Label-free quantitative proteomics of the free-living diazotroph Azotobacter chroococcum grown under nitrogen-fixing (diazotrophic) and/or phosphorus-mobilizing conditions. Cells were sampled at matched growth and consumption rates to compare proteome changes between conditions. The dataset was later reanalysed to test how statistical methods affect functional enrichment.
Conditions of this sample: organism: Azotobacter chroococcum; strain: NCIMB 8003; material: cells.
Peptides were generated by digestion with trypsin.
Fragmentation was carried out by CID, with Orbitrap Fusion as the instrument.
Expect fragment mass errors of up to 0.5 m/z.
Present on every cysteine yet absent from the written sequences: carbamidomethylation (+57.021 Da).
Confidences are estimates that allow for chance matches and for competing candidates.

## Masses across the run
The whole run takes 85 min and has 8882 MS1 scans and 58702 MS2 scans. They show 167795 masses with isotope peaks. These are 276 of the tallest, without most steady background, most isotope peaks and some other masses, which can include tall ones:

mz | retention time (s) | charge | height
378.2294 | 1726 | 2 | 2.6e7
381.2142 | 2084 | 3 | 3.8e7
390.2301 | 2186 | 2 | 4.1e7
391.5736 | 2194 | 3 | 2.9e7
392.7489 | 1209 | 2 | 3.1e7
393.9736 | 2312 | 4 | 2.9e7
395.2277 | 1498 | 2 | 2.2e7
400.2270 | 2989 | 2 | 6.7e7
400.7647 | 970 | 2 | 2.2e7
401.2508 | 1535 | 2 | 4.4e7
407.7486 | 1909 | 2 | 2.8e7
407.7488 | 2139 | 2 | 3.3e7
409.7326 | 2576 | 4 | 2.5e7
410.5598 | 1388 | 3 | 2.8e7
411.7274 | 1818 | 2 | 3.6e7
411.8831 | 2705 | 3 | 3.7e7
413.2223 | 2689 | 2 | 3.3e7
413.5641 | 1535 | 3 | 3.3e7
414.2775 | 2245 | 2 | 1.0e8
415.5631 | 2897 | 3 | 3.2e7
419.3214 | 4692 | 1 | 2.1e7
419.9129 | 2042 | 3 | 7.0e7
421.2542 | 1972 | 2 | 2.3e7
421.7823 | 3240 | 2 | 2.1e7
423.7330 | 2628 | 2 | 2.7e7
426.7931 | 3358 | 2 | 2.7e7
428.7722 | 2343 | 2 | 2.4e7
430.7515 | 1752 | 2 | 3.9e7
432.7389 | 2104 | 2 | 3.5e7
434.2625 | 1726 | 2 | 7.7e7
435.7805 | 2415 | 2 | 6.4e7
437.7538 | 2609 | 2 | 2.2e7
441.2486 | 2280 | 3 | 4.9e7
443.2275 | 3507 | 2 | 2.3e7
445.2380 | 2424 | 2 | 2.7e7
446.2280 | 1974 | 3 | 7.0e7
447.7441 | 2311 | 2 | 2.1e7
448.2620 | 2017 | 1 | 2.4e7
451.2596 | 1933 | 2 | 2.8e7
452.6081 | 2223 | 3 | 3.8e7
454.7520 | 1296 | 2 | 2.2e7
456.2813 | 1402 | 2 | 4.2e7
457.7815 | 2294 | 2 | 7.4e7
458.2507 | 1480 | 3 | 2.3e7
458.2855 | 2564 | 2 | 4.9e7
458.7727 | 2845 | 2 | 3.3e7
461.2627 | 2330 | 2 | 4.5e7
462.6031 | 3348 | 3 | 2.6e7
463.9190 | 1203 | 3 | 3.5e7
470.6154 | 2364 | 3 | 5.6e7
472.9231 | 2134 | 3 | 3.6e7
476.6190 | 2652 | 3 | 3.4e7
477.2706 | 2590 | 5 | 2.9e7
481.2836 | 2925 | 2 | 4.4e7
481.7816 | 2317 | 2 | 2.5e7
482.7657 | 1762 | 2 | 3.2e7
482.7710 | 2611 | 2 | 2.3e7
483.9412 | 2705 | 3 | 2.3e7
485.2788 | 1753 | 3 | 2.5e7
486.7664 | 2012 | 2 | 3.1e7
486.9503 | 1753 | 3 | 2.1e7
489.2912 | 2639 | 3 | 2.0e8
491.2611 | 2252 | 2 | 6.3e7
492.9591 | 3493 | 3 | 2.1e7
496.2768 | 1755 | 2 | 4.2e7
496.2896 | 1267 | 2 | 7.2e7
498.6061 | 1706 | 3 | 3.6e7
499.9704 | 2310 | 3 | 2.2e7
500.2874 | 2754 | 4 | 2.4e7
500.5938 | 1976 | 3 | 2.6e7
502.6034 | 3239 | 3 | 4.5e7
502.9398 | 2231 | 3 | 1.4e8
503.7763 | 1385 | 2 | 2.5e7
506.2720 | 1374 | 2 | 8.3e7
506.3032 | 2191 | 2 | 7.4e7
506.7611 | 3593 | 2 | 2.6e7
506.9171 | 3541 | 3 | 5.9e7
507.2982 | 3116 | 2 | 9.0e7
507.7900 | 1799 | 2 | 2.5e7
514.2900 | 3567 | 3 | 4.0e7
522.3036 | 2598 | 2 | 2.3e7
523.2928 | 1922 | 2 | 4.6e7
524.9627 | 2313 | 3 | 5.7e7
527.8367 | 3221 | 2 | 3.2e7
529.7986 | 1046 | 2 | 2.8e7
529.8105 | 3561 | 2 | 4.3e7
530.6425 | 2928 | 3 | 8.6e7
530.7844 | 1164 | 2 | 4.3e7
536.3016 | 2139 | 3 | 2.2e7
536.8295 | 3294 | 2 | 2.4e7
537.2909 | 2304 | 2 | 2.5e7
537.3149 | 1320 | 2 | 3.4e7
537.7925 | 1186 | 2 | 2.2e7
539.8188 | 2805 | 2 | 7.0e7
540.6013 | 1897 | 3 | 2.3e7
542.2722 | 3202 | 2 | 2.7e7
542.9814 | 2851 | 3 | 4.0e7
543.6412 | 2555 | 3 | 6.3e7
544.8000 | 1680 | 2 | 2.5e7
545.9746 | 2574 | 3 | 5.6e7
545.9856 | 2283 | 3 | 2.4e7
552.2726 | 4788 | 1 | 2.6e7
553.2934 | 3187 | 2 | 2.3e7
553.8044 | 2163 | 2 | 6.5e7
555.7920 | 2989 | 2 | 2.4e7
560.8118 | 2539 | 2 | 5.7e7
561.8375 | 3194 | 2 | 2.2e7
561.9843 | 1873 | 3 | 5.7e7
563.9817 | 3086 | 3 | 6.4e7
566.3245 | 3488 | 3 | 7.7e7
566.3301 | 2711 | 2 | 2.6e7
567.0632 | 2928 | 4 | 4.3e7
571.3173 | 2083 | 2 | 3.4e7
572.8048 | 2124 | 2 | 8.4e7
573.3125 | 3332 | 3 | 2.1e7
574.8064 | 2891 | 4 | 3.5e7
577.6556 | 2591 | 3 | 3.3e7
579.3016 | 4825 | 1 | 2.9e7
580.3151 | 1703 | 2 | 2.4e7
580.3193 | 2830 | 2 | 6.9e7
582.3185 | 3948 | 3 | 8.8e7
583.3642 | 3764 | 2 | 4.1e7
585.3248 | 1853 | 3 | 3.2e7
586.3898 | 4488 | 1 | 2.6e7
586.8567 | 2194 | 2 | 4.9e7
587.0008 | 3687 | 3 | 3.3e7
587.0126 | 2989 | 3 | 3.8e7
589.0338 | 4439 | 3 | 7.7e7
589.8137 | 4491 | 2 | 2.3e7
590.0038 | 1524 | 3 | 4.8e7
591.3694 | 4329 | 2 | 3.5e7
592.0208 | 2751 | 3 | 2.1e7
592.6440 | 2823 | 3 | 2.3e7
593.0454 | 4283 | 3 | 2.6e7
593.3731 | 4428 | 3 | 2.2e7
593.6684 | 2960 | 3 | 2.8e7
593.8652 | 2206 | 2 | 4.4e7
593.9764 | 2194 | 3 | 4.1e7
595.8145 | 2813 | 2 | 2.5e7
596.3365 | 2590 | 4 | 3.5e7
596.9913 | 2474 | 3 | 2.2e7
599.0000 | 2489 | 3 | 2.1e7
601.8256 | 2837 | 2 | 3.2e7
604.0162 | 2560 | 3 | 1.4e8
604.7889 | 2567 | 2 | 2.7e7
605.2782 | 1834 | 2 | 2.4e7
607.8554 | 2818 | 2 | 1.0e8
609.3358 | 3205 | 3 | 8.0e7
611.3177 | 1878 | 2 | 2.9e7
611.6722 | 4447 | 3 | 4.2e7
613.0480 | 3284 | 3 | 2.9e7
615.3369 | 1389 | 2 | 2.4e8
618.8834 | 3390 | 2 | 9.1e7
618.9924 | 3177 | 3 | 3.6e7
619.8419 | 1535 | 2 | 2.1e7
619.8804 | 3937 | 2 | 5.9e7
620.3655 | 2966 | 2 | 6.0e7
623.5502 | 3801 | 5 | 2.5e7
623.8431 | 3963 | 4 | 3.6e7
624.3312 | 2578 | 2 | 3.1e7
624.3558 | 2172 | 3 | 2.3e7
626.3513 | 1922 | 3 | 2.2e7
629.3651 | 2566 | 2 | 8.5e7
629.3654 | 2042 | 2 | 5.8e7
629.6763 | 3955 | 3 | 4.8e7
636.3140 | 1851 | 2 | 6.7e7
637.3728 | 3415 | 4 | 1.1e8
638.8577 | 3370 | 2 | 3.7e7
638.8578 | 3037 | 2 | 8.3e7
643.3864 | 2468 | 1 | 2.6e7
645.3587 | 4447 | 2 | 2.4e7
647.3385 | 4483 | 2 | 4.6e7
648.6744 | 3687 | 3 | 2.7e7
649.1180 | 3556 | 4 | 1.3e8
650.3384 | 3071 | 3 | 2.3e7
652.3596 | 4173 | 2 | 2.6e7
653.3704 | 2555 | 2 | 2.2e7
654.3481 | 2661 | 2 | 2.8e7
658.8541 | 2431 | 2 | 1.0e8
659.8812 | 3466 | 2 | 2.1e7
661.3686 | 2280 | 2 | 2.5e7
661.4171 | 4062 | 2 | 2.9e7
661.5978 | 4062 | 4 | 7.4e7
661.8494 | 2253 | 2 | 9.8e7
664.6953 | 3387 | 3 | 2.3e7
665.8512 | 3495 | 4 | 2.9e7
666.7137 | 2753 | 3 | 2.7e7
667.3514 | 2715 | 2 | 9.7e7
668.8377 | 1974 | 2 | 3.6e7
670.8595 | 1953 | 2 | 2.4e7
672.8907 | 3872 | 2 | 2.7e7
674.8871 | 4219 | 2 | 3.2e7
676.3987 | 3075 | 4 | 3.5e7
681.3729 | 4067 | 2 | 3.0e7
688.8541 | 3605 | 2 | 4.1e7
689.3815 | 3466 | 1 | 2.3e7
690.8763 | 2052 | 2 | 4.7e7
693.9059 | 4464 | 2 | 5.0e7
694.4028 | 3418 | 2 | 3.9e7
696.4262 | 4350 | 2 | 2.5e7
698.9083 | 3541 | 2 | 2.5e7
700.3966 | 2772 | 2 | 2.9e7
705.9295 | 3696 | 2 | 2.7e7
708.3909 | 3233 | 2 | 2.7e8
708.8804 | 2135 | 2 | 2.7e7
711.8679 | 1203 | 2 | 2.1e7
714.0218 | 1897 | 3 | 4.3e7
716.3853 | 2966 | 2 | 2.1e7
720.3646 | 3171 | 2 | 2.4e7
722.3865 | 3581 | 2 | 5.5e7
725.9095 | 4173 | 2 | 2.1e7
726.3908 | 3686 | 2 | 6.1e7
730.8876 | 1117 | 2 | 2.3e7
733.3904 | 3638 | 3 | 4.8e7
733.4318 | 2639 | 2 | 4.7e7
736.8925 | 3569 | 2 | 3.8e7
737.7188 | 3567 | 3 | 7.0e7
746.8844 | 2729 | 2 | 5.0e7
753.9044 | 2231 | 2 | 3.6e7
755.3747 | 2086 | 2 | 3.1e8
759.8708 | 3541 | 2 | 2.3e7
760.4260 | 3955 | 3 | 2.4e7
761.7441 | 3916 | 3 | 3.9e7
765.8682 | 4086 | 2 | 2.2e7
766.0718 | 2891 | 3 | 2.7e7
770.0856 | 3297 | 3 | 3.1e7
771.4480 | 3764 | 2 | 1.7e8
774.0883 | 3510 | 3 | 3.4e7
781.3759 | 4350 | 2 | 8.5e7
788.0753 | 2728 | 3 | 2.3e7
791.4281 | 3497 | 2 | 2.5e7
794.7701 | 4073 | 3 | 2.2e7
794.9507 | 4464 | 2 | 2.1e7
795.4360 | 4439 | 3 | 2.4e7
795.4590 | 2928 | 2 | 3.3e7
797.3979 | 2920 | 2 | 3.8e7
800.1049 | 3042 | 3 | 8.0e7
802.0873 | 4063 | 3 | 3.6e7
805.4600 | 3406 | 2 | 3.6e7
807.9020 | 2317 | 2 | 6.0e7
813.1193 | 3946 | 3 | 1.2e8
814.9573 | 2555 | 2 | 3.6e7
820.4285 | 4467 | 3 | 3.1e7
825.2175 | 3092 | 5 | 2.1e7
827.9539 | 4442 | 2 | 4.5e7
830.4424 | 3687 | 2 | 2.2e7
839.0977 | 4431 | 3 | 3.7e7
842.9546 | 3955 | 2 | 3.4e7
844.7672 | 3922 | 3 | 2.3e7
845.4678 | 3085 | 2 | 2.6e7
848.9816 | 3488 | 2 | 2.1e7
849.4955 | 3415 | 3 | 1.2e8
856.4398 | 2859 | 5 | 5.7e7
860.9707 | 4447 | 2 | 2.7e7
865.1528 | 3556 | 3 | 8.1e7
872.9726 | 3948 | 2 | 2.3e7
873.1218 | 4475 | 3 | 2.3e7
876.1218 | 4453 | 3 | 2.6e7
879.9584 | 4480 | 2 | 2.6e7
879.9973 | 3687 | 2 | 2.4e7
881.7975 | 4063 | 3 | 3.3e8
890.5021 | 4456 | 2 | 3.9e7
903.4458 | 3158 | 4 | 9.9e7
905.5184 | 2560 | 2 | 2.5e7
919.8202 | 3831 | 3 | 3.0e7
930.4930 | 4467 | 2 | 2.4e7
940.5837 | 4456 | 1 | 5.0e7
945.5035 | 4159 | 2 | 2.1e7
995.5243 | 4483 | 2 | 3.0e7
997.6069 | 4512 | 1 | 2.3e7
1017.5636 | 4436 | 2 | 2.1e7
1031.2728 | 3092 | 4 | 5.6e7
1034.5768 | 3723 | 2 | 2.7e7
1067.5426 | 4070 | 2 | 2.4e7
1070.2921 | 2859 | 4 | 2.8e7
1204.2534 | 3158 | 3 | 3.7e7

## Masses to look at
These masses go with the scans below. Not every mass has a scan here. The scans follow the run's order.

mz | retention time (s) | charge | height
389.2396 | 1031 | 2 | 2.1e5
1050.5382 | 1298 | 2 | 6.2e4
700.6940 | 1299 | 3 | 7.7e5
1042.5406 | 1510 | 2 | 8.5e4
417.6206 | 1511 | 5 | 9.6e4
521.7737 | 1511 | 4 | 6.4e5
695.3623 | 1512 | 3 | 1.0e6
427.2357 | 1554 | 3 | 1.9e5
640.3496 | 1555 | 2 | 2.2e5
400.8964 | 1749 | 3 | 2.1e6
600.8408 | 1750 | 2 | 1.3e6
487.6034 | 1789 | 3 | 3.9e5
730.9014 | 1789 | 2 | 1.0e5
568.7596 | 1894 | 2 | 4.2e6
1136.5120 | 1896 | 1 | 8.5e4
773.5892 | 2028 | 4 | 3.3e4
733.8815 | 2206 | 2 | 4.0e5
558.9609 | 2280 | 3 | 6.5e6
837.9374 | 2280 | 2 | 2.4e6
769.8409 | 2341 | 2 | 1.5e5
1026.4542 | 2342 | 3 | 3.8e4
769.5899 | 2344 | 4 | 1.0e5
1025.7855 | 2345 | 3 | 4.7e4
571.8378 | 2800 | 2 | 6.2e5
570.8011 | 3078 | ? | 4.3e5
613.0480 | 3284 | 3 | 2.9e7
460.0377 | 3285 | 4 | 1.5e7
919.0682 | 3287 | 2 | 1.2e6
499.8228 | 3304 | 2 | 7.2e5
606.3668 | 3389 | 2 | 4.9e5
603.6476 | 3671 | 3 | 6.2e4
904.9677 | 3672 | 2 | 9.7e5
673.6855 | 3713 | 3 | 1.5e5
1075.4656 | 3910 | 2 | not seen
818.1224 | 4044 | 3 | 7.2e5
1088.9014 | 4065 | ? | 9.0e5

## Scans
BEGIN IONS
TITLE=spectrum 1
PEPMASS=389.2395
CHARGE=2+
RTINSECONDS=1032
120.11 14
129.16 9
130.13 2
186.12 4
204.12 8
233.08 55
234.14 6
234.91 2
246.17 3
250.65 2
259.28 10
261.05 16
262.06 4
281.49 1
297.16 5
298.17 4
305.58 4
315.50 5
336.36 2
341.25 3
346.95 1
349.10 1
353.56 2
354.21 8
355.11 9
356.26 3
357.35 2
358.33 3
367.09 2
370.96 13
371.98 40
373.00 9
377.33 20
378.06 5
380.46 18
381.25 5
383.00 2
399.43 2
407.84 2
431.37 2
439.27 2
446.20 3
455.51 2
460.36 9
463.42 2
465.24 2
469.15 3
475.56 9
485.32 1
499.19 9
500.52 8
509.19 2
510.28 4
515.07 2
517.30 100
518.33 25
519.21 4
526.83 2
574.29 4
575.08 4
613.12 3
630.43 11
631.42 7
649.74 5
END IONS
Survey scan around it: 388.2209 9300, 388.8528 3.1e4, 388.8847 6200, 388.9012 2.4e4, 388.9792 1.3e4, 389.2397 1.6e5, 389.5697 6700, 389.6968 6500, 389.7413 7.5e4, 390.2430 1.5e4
Ions assigned: 129.16 y1-H2O+ | 186.12 y2-H2O+ | 204.12 y2+ | 233.08 a2+ | 259.28 y5++ | 261.05 b2+ | 380.46 precursor-H2O++ | 446.20 b4+ | 517.30 y5+ | 518.33 y5+ M+1 | 574.29 b5+ | 630.43 y6+
Proposed peptide: FLKGQGK
Reliability: more likely than not, 75%

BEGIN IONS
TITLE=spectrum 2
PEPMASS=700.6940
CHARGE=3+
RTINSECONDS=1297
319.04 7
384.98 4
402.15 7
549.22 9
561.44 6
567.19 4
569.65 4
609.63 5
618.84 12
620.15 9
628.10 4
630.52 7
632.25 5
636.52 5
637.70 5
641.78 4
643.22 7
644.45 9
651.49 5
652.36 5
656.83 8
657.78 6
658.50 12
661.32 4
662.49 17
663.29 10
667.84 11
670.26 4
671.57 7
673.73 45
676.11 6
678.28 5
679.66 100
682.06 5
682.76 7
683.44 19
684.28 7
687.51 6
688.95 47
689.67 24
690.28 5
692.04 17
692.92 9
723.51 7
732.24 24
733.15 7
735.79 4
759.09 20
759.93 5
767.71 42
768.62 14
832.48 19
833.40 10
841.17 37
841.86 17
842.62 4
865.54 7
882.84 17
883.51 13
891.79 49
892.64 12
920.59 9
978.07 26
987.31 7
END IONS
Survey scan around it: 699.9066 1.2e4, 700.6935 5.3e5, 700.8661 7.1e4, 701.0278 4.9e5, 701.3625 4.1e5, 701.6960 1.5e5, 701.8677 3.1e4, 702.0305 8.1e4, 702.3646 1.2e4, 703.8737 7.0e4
Ions assigned: 319.04 b4+ | 402.15 b5-H2O+ | 549.22 b6-H2O+ | 567.19 b6+ | 620.15 b7-H2O+ | 630.52 y5+ | 662.49 b13-H2O++ | 732.24 y12++ | 735.79 b14++ | 767.71 y13++ | 841.17 y14++ | 865.54 b9+ | 891.79 y15++ | 920.59 b17++
Proposed peptide: GGGM[Oxidation]TFAARPQNHEQKLNK
Reliability: almost certain, 99%

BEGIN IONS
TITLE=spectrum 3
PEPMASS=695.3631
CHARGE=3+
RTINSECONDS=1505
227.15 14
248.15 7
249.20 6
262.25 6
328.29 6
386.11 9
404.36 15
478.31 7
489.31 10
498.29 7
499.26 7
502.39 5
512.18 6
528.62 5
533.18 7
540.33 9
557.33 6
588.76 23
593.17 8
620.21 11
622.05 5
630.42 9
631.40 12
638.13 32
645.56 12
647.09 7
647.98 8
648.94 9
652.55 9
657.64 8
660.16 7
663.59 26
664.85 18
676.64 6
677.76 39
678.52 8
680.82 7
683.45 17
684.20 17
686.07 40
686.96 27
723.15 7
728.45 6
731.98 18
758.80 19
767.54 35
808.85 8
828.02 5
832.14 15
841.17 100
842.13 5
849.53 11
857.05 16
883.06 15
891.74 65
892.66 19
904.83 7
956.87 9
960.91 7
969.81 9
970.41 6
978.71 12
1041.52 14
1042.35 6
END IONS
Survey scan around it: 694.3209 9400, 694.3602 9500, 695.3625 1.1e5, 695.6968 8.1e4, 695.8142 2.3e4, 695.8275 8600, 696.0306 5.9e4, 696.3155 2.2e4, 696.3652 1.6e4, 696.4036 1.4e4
Against scan 2, this peptide measures about 15.99 Da lighter. The peaks in common include scan 2's y5+, y12++, y13++, y14++ and y15++. Shifted by that mass: that scan's b9+ to 849.53.
Ions assigned: 386.11 b5-H2O+ | 404.36 b5+ | 502.39 y4+ | 533.18 b6-H2O+ | 630.42 y5+ | 657.64 y17+++ | 663.59 b13++ | 731.98 y12++ | 767.54 y13++ | 841.17 y14++ | 849.53 b9+ | 891.74 y15++ | 956.87 y16++ | 969.81 b18++
Proposed peptide: GGGMTFAARPQNHEQKLNK
Reliability: almost certain, 99%

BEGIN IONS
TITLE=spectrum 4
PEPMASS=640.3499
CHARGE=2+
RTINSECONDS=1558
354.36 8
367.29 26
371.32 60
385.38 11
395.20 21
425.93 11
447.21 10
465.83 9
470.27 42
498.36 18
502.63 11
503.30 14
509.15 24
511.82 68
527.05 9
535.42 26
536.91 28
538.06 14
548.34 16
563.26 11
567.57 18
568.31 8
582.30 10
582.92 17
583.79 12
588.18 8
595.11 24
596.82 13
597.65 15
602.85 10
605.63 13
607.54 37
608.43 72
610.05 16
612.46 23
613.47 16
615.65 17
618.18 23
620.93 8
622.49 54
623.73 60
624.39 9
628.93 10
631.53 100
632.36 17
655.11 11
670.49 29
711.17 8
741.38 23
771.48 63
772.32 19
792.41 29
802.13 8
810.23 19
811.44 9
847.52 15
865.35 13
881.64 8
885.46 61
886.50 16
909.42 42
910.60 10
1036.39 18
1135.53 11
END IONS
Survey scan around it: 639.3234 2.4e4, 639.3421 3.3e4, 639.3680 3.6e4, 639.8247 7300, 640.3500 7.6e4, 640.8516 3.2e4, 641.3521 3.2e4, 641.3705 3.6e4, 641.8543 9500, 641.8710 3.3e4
Ions assigned: 371.32 y3+ | 395.20 b4+ | 470.27 y4+ | 509.15 b5+ | 511.82 y9++ | 631.53 precursor-H2O++ | 670.49 y6+ | 771.48 y7+ | 772.32 y7+ M+1 | 792.41 b8-H2O+ | 885.46 y8+ | 886.50 y8+ M+1 | 909.42 b9+ | 910.60 b9+ M+1
Proposed peptide: GAEHNTTVVPVR
Reliability: almost certain, 99%

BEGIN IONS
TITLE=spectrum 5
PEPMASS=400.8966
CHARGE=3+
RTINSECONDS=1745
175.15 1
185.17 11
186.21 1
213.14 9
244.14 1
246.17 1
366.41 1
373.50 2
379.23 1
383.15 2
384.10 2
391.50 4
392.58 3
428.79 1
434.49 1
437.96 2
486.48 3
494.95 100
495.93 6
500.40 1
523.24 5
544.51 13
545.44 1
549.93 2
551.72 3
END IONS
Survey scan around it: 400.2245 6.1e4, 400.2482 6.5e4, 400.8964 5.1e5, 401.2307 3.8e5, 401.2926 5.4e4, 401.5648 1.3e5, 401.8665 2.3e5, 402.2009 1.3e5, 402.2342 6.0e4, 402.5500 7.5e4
Ions assigned: 185.17 a2+ | 213.14 b2+ | 437.96 y7++ | 494.95 y8++ | 544.51 y9++
Proposed peptide: LVNEEELKAR
Reliability: almost certain, 98%

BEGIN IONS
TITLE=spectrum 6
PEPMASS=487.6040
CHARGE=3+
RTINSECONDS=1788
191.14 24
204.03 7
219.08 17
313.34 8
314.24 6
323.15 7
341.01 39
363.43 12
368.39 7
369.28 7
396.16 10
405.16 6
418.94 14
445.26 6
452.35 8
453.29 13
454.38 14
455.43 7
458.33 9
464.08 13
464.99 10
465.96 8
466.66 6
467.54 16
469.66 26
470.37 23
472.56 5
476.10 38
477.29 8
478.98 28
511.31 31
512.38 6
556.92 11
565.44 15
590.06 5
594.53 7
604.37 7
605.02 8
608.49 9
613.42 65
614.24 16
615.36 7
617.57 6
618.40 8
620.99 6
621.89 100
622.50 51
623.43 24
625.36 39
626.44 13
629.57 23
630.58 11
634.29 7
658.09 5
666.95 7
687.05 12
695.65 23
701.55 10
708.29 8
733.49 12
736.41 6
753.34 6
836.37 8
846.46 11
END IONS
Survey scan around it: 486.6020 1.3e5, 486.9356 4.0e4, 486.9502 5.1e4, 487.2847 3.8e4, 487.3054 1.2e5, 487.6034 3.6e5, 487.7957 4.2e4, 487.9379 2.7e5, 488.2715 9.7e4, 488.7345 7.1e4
Ions assigned: 191.14 a2+ | 219.08 b2+ | 313.34 y6++ | 323.15 y3-H2O+ | 341.01 y3+ | 418.94 b7++ | 454.38 y4+ | 464.08 y12+++ | 470.37 b4-H2O+ | 476.10 b8++ | 511.31 y5+ | 512.38 y5+ M+1 | 565.44 y10++ | 621.89 y11++ | 625.36 y6+ | 626.44 y6+ M+1 | 629.57 b11++ | 658.09 b12++ | 695.65 y12++ | 708.29 b6+ | 736.41 y7-NH3+ | 753.34 y7+ | 836.37 b7+
Proposed peptide: AFLRGYQNGIHGK
Reliability: almost certain, 99%

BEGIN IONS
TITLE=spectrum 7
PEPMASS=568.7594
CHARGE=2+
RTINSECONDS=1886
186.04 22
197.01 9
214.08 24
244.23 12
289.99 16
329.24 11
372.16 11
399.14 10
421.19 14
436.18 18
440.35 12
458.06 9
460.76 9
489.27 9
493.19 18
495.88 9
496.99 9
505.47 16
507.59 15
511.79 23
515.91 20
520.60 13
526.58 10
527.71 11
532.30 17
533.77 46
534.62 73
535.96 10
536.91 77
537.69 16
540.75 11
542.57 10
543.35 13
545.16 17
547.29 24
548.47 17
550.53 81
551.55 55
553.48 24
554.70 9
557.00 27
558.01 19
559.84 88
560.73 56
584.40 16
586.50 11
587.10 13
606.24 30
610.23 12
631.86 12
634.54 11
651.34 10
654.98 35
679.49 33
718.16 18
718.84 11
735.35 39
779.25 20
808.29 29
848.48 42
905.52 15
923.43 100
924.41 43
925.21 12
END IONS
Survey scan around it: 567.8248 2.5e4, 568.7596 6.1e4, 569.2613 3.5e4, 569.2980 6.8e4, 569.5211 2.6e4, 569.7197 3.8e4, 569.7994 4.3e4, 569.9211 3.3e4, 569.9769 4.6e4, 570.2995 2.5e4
Ions assigned: 186.04 a2+ | 197.01 b2-NH3+ | 214.08 b2+ | 329.24 b3+ | 436.18 y4+ | 440.35 b4-H2O+ | 458.06 b4+ | 493.19 y5+ | 511.79 y10++ | 550.53 y6+ | 559.84 precursor-H2O++ | 587.10 b5+ | 679.49 y7+ | 808.29 y8+ | 905.52 b9+ | 923.43 y9+ | 924.41 y9+ M+1
Proposed peptide: NVDEEGGGFGR
Reliability: almost certain, 99%

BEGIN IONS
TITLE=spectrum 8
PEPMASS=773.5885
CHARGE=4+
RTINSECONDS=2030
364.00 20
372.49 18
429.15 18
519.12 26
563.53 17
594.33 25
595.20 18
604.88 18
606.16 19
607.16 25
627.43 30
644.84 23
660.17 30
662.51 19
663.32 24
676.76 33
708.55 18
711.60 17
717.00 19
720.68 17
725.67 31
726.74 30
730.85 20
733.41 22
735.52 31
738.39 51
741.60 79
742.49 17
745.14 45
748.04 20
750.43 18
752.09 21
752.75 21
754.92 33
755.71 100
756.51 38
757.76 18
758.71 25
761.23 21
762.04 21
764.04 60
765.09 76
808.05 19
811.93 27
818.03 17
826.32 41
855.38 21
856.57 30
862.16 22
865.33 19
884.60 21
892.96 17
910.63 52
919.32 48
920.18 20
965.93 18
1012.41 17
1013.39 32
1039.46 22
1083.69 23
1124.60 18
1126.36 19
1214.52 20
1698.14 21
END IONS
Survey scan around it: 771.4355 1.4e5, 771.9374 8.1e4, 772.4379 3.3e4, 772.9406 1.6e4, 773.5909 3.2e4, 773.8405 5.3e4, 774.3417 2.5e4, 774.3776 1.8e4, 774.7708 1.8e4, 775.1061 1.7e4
Ions assigned: 604.88 y11++ | 606.16 b5+ | 663.32 b6+ | 735.52 b13++ | 754.92 y13++ or b14-H2O++ | 764.04 b14++ | 811.93 y15++ | 826.32 b7+ | 855.38 y8-H2O+ or a8+ | 865.33 b8-H2O+ | 919.32 y17++ | 1012.41 b9+ | 1124.60 y21-H2O++ | 1126.36 b10+
Proposed peptide: RYGNDGYGENQNTGGNWM[Oxidation]TSEPGSDRGR
Reliability: highly likely, 90%

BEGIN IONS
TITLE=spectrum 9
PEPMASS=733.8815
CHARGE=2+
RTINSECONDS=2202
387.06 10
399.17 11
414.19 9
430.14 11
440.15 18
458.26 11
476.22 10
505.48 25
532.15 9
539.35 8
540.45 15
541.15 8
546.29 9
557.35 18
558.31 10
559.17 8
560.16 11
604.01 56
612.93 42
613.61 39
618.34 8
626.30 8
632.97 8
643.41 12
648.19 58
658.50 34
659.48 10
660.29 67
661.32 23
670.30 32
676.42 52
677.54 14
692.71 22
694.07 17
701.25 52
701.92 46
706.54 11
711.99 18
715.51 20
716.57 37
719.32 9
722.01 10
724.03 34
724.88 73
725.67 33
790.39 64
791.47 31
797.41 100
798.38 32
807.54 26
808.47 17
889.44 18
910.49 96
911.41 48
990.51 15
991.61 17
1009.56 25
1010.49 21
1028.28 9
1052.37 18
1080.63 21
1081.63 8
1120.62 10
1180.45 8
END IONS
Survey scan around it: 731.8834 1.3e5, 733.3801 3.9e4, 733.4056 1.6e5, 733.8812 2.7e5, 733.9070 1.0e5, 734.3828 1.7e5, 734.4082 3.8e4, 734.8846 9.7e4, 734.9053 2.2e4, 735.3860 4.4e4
Ions assigned: 440.15 b5-H2O+ | 458.26 b5+ | 505.48 y9++ | 539.35 b6-H2O+ | 541.15 y10++ | 546.29 y5+ | 557.35 b6+ | 648.19 y12++ | 660.29 y6+ | 661.32 y6+ M+1 | 670.30 b7+ | 724.88 precursor-H2O++ | 797.41 y7+ | 798.38 y7+ M+1 | 807.54 b8+ | 808.47 b8+ M+1 | 910.49 y8+ | 911.41 y8+ M+1 | 1009.56 y9+ | 1080.63 y10+ | 1081.63 y10+ M+1 | 1120.62 b11+
Proposed peptide: GDTLAVLHNQAGDR
Reliability: almost certain, 99%

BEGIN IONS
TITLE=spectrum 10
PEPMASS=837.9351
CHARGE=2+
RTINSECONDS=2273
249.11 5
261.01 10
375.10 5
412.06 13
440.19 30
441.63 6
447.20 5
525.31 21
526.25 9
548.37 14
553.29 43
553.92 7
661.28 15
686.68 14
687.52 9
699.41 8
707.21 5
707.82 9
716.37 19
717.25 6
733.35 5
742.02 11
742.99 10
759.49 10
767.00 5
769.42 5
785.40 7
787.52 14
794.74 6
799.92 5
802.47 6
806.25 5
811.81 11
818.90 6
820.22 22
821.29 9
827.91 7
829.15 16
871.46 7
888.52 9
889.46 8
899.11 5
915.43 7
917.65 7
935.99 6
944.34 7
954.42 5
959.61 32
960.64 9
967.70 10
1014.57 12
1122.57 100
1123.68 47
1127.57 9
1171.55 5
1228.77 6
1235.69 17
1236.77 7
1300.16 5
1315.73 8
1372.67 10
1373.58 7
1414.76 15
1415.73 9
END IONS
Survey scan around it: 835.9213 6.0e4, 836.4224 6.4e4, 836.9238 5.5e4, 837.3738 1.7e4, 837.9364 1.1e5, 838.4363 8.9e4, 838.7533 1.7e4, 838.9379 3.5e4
Ions assigned: 261.01 y3+ | 440.19 b4+ | 447.20 y5+ | 525.31 a5+ | 548.37 y6+ | 553.29 b5+ | 661.28 y7+ | 699.41 b6-NH3+ | 707.82 b13++ | 716.37 b6+ | 717.25 b6+ M+1 | 742.02 y14-H2O++ | 759.49 a7+ | 769.42 b7-H2O+ | 787.52 b7+ | 829.15 precursor-H2O++ | 871.46 y9-NH3+ | 888.52 y9+ | 915.43 b8+ | 959.61 y10+ | 960.64 y10+ M+1 | 1014.57 b9+ | 1122.57 y11+ | 1123.68 y11+ M+1 | 1127.57 b10+ | 1228.77 b11+ | 1235.69 y12+ | 1236.77 y12+ M+1 | 1372.67 y13+ | 1373.58 y13+ M+1 | 1414.76 b13+ | 1415.73 b13+ M+1
Proposed peptide: SSQHIYAQVITADGGK
Reliability: almost certain, 99%

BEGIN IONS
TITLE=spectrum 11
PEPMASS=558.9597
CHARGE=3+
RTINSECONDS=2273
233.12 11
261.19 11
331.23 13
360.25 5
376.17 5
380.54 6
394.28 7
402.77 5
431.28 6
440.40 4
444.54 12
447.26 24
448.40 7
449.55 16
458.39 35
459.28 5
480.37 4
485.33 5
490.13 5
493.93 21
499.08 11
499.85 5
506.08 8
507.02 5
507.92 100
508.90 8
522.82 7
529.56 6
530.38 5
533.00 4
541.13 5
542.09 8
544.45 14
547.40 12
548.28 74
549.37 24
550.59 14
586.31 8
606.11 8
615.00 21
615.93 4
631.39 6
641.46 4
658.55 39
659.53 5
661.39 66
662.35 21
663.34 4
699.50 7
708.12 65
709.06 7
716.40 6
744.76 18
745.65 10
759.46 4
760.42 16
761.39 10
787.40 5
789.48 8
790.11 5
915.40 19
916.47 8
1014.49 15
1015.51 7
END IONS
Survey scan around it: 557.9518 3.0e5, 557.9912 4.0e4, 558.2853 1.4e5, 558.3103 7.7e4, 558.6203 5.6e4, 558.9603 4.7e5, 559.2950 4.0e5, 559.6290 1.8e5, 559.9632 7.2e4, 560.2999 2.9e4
The same neutral mass as scan 10, at another charge and at about the same time. Recurring here: that scan's b7+, b8+, b9+, b13++, y3+, y5+, y6+ and y7+.
Ions assigned: 261.19 y3+ | 331.23 y7++ | 376.17 y4+ | 394.28 b7++ | 447.26 y5+ | 448.40 y5+ M+1 | 458.39 b8++ | 480.37 y10++ | 507.92 b9++ | 548.28 y6+ | 549.37 y6+ M+1 | 615.00 b11++ | 661.39 y7+ | 662.35 y7+ M+1 | 708.12 b13++ | 716.40 b6+ | 760.42 y8+ | 787.40 b7+ | 915.40 b8+ | 916.47 b8+ M+1 | 1014.49 b9+ | 1015.51 b9+ M+1
Proposed peptide: SSQHIYAQVITADGGK
Reliability: almost certain, 99%

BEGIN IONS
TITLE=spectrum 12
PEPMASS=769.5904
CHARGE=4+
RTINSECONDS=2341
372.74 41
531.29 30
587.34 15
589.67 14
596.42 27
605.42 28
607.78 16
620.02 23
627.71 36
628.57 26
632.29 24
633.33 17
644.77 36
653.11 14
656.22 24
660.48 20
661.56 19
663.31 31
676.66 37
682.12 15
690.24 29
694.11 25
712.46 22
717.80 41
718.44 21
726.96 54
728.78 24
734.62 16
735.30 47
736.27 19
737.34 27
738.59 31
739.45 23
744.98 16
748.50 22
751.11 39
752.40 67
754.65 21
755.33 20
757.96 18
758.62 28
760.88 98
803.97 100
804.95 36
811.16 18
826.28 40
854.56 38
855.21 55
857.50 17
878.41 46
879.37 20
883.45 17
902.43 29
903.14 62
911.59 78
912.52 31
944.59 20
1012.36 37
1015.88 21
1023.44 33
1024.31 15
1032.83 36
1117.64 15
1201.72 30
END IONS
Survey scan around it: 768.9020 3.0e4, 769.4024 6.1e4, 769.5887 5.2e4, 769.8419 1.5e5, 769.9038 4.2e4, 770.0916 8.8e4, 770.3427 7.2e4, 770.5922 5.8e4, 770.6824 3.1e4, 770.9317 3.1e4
Against scan 8, this peptide measures about 15.99 Da lighter. Recurring here: scan 8's b6+, b7+, b9+ and b13++. Moved by the same mass, divided by the ion's charge: that scan's y15++ to 803.97, y17++ to 911.59.
Ions assigned: 372.74 y7++ | 531.29 y10++ | 627.71 b11++ | 663.31 b6+ | 735.30 b13++ | 803.97 y15++ | 826.28 b7+ | 854.56 y16++ | 883.45 b8+ | 911.59 y17++ | 1012.36 b9+ | 1032.83 y19++
Proposed peptide: RYGNDGYGENQNTGGNWMTSEPGSDRGR
Reliability: highly likely, 90%

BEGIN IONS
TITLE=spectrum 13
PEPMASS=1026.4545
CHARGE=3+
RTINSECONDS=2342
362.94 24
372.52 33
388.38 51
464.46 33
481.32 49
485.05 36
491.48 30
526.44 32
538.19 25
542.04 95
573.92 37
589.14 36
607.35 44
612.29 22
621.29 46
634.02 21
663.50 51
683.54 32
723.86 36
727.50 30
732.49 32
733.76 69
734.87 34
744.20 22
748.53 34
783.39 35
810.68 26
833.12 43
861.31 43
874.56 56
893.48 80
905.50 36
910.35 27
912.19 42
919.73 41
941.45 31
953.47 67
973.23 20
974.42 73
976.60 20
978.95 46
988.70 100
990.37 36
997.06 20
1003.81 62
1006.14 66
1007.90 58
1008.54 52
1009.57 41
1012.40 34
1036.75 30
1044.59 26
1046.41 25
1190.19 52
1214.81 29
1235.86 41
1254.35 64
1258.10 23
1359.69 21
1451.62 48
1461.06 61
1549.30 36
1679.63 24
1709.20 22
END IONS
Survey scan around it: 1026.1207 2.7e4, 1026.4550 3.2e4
Ions assigned: 388.38 y3+ | 491.48 b4+ | 663.50 b6+ | 727.50 y7-NH3+ | 744.20 y7+ | 919.73 y26+++ | 1007.90 b18++ | 1012.40 b9+ | 1044.59 y10-NH3+ | 1214.81 b22++ | 1235.86 y23++
Proposed peptide: RYGNDGYGENQNTGGNWMTSEPGSDRGR isolated at M+2
Reliability: highly likely, 85%

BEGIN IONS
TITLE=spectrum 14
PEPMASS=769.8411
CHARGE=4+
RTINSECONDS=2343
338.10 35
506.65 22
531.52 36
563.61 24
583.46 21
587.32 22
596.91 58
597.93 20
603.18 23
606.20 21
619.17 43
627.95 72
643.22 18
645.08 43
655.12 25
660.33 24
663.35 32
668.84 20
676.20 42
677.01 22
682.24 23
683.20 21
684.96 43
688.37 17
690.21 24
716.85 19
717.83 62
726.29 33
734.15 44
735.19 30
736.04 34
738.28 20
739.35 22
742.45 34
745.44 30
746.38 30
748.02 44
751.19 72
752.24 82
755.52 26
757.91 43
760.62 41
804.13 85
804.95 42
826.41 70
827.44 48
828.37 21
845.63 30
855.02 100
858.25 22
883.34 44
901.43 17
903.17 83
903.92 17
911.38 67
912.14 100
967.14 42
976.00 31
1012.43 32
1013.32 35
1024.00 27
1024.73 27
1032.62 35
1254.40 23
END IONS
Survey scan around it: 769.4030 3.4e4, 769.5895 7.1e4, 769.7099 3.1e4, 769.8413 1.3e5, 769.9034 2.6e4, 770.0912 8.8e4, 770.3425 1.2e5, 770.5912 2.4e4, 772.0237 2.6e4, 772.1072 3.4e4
Ions assigned: 506.65 b9++ | 563.61 b10++ | 606.20 b5+ | 627.95 b11++ | 663.35 b6+ | 684.96 b12++ | 804.13 y15++ | 826.41 b7+ | 827.44 b7+ M+1 | 883.34 b8+ | 911.38 y17++ | 1012.43 b9+ | 1032.62 y19++ | 1254.40 b11+
Proposed peptide: RYGNDGYGENQNTGGNWMTSEPGSDRGR isolated at M+1
Reliability: more likely than not, 80%
Competing matches: RYGNDGYGENQNTGGN[Deamidated]WMTSEPGSDRGR (less likely, 5%)
Either deamidation, or the instrument picked a heavier isotope.

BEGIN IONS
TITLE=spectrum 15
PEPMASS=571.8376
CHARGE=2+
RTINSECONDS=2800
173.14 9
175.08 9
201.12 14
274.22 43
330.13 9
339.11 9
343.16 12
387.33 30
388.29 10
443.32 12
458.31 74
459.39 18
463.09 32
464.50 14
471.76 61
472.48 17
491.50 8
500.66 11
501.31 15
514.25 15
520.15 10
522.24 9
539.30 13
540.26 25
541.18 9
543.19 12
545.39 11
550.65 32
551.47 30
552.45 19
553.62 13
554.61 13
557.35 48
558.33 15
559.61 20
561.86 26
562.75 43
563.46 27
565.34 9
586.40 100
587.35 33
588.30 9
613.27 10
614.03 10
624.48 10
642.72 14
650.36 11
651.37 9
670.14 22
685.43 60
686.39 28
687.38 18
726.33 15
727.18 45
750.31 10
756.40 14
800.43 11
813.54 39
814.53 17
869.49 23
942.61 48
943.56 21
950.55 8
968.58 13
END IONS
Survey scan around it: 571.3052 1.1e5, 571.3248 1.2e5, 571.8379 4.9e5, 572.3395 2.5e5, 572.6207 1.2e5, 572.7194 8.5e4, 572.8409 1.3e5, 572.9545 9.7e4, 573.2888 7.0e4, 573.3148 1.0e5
Ions assigned: 173.14 a2+ | 175.08 y1+ | 201.12 b2+ | 274.22 y2+ | 330.13 b3+ | 387.33 y3+ | 388.29 y3+ M+1 | 458.31 y4+ or b4+ | 471.76 y8++ | 539.30 b5-H2O+ | 557.35 b5+ | 558.33 b5+ M+1 | 562.75 precursor-H2O++ | 586.40 y5+ | 587.35 y5+ M+1 | 685.43 y6+ | 686.39 y6+ M+1 | 756.40 b7+ | 813.54 y7+ | 814.53 y7+ M+1 | 869.49 b8+ | 942.61 y8+ | 943.56 y8+ M+1 | 950.55 b9-H2O+ | 968.58 b9+
Proposed peptide: SIEQVQAIVR
Reliability: almost certain, 99%

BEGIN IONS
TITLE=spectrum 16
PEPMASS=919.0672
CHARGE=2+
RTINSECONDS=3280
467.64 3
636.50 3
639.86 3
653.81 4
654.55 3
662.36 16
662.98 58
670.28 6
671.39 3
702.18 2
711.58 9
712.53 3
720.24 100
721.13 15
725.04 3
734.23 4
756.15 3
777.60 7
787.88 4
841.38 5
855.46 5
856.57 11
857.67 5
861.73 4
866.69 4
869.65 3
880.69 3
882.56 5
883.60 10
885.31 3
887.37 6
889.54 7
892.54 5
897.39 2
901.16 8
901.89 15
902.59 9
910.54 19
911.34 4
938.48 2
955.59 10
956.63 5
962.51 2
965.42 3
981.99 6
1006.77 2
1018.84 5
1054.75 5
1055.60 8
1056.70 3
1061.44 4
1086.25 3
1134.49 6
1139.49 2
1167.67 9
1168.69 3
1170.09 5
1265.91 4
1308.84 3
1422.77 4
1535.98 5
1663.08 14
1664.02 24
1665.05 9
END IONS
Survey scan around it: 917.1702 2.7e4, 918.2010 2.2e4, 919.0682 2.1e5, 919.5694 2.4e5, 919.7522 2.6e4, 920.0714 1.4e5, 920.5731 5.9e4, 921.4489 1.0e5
Ions assigned: 662.36 y12++ | 670.28 b6+ | 671.39 b6+ M+1 | 720.24 y13++ | 777.60 y14++ | 856.57 y8+ | 857.67 y8+ M+1 | 869.65 y16++ | 882.56 b8+ | 955.59 y9+ | 956.63 y9+ M+1 | 1054.75 y10+ | 1167.67 y11+ | 1168.69 y11+ M+1 | 1308.84 b13+ | 1535.98 y14-H2O+ | 1663.08 b16+
Proposed peptide: VLADDRLVVGGVNLIKR
Reliability: highly likely, 90%
Competing matches: VLADDRLVVGGINLVKR (less likely, 10%)
More than one peptide fits the precursor and some of the fragments.

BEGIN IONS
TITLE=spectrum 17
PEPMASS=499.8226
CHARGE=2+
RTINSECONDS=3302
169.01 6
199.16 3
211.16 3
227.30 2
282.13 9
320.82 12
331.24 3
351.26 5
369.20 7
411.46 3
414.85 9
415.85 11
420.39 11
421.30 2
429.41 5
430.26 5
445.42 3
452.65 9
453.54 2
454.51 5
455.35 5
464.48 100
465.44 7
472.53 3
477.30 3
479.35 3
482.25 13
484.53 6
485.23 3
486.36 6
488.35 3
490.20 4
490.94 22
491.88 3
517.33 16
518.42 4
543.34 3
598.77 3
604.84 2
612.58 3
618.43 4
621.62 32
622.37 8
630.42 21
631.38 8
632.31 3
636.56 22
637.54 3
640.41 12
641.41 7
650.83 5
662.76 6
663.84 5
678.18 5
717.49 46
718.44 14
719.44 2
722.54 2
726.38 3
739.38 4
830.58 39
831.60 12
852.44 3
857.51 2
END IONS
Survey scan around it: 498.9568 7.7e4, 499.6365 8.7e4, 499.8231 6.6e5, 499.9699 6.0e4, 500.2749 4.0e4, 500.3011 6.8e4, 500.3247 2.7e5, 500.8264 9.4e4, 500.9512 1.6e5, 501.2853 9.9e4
Ions assigned: 169.01 b2+ | 282.13 b3+ | 331.24 y3+ | 351.26 b4-H2O+ | 369.20 b4+ | 415.85 y8++ | 430.26 y4+ | 464.48 y9++ | 482.25 b5+ | 490.94 precursor-H2O++ | 517.33 y5+ | 518.42 y5+ M+1 | 630.42 y6+ | 631.38 y6+ M+1 | 640.41 a7+ | 717.49 y7+ | 718.44 y7+ M+1 | 830.58 y8+ | 831.60 y8+ M+1 | 852.44 b9+
Proposed peptide: APLSISVLAK
Reliability: almost certain, 99%

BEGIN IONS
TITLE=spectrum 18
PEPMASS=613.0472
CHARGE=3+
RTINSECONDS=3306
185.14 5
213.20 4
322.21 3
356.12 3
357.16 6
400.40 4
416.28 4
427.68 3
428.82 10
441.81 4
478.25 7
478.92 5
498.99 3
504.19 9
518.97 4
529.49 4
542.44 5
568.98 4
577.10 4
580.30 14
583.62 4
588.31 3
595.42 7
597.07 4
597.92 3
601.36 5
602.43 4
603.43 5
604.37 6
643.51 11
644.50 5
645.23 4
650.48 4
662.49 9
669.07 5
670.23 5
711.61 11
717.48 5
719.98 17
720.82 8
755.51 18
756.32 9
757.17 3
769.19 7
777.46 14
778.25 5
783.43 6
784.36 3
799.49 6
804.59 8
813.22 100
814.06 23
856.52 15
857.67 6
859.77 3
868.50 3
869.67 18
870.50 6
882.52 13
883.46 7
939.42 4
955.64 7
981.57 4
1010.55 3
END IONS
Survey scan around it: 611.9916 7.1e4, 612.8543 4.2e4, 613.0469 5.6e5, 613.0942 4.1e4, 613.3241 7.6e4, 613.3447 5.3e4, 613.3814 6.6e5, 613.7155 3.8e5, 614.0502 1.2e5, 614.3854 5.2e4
The same neutral mass as scan 16, in a different charge state and at about the same time. Recurring here: scan 16's b8+, y8+, y9+, y12++, y13++, y14++ and y16++.
Ions assigned: 185.14 a2+ | 213.20 b2+ | 416.28 y3+ | 428.82 y8++ | 441.81 b8++ | 529.49 y4+ | 580.30 y16+++ | 643.51 y5+ | 644.50 y5+ M+1 | 662.49 y12++ | 711.61 b14++ | 719.98 y13++ | 755.51 a7+ | 777.46 y14++ | 783.43 b7+ | 784.36 b7+ M+1 | 799.49 y7+ | 813.22 y15++ | 856.52 y8+ | 857.67 y8+ M+1 | 869.67 y16++ | 882.52 b8+ | 883.46 b8+ M+1 | 955.64 y9+ | 981.57 b9+
Proposed peptide: VLADDRLVVGGVNLIKR
Reliability: almost certain, 99%

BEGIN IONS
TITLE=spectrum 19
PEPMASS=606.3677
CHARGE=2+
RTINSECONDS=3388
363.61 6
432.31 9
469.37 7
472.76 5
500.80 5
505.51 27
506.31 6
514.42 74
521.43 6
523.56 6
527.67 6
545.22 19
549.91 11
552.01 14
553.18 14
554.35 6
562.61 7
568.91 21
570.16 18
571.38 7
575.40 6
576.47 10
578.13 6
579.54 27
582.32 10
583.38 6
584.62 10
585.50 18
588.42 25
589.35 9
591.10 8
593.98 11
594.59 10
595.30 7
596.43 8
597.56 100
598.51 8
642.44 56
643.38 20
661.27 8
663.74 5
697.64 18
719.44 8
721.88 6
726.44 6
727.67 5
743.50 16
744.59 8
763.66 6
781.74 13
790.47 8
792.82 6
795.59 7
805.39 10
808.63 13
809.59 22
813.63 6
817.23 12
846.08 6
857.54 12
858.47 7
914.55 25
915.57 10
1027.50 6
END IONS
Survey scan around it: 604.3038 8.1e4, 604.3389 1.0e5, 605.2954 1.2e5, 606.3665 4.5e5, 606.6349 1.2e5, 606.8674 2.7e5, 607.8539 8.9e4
Ions assigned: 432.31 y4+ | 469.37 b5+ | 514.42 y10++ | 549.91 y11++ | 597.56 precursor-H2O++ | 642.44 y6+ | 643.38 y6+ M+1 | 726.44 y7-NH3+ | 743.50 y7+ | 744.59 y7+ M+1 | 857.54 y8+ | 858.47 y8+ M+1 | 914.55 y9+ | 915.57 y9+ M+1
Proposed peptide: LALGNTPISGLR
Reliability: almost certain, 99%

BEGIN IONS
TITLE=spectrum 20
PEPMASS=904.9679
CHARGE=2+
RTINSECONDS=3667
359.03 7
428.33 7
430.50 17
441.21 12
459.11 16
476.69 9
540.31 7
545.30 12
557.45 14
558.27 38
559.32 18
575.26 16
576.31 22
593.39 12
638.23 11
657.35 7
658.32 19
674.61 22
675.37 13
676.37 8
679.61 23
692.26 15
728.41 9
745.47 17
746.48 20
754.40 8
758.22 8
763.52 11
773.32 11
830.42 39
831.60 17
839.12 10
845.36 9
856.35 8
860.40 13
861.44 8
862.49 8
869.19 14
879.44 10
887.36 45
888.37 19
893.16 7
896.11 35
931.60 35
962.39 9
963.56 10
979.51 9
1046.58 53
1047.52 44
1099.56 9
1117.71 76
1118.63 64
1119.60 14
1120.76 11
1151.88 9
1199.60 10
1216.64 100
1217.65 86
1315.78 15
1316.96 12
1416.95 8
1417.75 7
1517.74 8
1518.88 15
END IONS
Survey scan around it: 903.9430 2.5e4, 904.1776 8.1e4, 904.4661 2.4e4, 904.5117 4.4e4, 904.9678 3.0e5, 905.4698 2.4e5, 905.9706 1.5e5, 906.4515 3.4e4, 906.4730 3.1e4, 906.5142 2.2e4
Ions assigned: 359.03 y3+ | 430.50 y4+ | 545.30 y5+ | 575.26 b5-H2O+ | 576.31 b5-NH3+ | 593.39 b5+ | 658.32 y6+ | 674.61 b6-H2O+ | 692.26 b6+ | 745.47 b7-H2O+ | 746.48 b7-NH3+ | 763.52 b7+ | 773.32 y7+ | 830.42 y8+ | 831.60 y8+ M+1 | 860.40 b8-H2O+ | 896.11 precursor-H2O++ | 931.60 y9+ | 962.39 b9-NH3+ | 979.51 b9+ | 1046.58 y10+ | 1047.52 y10+ M+1 | 1099.56 y11-H2O+ | 1117.71 y11+ | 1118.63 y11+ M+1 | 1199.60 y12-NH3+ | 1216.64 y12+ | 1217.65 y12+ M+1 | 1315.78 y13+ | 1316.96 y13+ M+1 | 1416.95 y14+ | 1517.74 y15+
Proposed peptide: QYTTVVADTGDLDAIAR
Reliability: almost certain, 99%

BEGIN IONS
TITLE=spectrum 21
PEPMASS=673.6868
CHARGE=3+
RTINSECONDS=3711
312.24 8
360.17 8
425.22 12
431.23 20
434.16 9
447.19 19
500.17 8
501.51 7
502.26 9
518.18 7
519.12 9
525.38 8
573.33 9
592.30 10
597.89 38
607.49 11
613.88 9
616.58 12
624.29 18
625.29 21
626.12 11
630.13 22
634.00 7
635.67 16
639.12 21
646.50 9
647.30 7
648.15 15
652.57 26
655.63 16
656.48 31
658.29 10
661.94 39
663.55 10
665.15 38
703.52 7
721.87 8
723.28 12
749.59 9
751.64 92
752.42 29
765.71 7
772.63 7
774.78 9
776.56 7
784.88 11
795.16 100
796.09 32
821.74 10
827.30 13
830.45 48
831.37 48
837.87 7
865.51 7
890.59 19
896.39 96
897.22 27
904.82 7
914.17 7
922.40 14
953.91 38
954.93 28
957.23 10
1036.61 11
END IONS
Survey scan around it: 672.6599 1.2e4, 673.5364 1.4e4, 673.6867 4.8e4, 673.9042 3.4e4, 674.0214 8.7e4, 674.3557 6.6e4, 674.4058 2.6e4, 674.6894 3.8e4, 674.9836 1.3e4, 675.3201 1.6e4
Ions assigned: none made
Proposed peptide: no reliable match

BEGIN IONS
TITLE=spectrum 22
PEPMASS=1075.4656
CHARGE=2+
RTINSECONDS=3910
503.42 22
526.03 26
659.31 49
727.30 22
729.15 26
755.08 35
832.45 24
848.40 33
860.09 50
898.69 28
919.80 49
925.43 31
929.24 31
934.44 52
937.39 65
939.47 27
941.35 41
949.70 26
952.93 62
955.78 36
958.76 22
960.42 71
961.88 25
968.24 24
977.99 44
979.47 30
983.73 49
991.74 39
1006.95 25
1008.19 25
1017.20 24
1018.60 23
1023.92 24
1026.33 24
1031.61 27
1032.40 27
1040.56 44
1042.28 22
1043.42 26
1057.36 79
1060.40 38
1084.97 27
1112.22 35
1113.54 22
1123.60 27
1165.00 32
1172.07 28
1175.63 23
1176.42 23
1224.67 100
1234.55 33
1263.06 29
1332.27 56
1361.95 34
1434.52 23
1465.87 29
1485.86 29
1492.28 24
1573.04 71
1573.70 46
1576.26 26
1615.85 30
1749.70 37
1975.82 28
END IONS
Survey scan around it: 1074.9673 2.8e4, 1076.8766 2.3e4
Ions assigned: none made
Proposed peptide: no reliable match

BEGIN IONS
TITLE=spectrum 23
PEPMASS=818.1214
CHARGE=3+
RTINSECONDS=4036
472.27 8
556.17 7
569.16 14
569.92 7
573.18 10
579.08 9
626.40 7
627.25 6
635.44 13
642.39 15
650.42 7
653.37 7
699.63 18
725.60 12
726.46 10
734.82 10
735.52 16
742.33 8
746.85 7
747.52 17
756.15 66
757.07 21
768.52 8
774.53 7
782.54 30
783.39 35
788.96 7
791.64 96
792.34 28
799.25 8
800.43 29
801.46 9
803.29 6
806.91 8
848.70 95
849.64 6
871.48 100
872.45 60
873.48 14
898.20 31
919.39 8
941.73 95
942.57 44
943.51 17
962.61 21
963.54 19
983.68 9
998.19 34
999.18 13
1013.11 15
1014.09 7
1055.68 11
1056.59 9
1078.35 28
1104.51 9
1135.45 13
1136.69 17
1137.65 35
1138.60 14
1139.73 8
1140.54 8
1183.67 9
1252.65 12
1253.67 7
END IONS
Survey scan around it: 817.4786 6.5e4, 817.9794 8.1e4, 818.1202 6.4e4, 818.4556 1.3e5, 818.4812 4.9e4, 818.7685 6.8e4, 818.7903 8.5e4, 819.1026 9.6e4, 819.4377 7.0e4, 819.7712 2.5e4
Ions assigned: 579.08 b11++ | 626.40 b12-H2O++ | 635.44 b12++ | 699.63 b13++ | 746.85 b14-H2O++ | 756.15 b14++ | 774.53 y7+ | 782.54 b15-H2O++ | 791.64 b15++ | 871.48 y8+ | 872.45 y8+ M+1 | 919.39 b18++ | 983.68 b19++ | 1055.68 y10+ | 1056.59 y10+ M+1 | 1104.51 b21++ | 1183.67 y11+
Proposed peptide: TREQLDATLGALQLAPSAEQLAR
Reliability: highly likely, 90%

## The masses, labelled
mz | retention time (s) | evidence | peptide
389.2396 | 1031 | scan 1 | FLKGQGK (uncertain)
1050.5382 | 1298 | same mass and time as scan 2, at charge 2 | GGGM[Oxidation]TFAARPQNHEQKLNK
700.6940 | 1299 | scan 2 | GGGM[Oxidation]TFAARPQNHEQKLNK
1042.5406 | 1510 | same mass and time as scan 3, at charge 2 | GGGMTFAARPQNHEQKLNK
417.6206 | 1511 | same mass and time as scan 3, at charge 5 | GGGMTFAARPQNHEQKLNK
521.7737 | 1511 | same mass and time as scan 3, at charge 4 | GGGMTFAARPQNHEQKLNK
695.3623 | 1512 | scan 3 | GGGMTFAARPQNHEQKLNK
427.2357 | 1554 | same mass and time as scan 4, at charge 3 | GAEHNTTVVPVR
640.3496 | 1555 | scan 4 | GAEHNTTVVPVR
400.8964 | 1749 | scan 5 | LVNEEELKAR
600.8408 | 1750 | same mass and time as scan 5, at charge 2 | LVNEEELKAR
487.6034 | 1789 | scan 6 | AFLRGYQNGIHGK
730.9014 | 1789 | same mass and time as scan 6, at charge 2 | AFLRGYQNGIHGK
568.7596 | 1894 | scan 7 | NVDEEGGGFGR
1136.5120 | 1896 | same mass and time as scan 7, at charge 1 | NVDEEGGGFGR
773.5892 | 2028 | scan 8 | RYGNDGYGENQNTGGNWM[Oxidation]TSEPGSDRGR
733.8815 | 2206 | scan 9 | GDTLAVLHNQAGDR
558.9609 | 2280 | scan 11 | SSQHIYAQVITADGGK
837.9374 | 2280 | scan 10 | SSQHIYAQVITADGGK
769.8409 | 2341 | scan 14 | RYGNDGYGENQNTGGNWMTSEPGSDRGR isolated at M+1 (uncertain)
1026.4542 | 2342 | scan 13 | RYGNDGYGENQNTGGNWMTSEPGSDRGR isolated at M+2
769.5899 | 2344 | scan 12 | RYGNDGYGENQNTGGNWMTSEPGSDRGR
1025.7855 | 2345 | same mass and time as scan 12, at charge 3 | RYGNDGYGENQNTGGNWMTSEPGSDRGR
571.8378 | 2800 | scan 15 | SIEQVQAIVR
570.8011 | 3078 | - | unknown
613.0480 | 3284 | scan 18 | VLADDRLVVGGVNLIKR
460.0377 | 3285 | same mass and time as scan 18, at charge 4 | VLADDRLVVGGVNLIKR
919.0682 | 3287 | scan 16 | VLADDRLVVGGVNLIKR
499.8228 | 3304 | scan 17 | APLSISVLAK
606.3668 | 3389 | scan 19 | LALGNTPISGLR
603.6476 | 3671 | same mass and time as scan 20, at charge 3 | QYTTVVADTGDLDAIAR
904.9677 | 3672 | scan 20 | QYTTVVADTGDLDAIAR
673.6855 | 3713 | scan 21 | unknown
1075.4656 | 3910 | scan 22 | unknown
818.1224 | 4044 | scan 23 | TREQLDATLGALQLAPSAEQLAR
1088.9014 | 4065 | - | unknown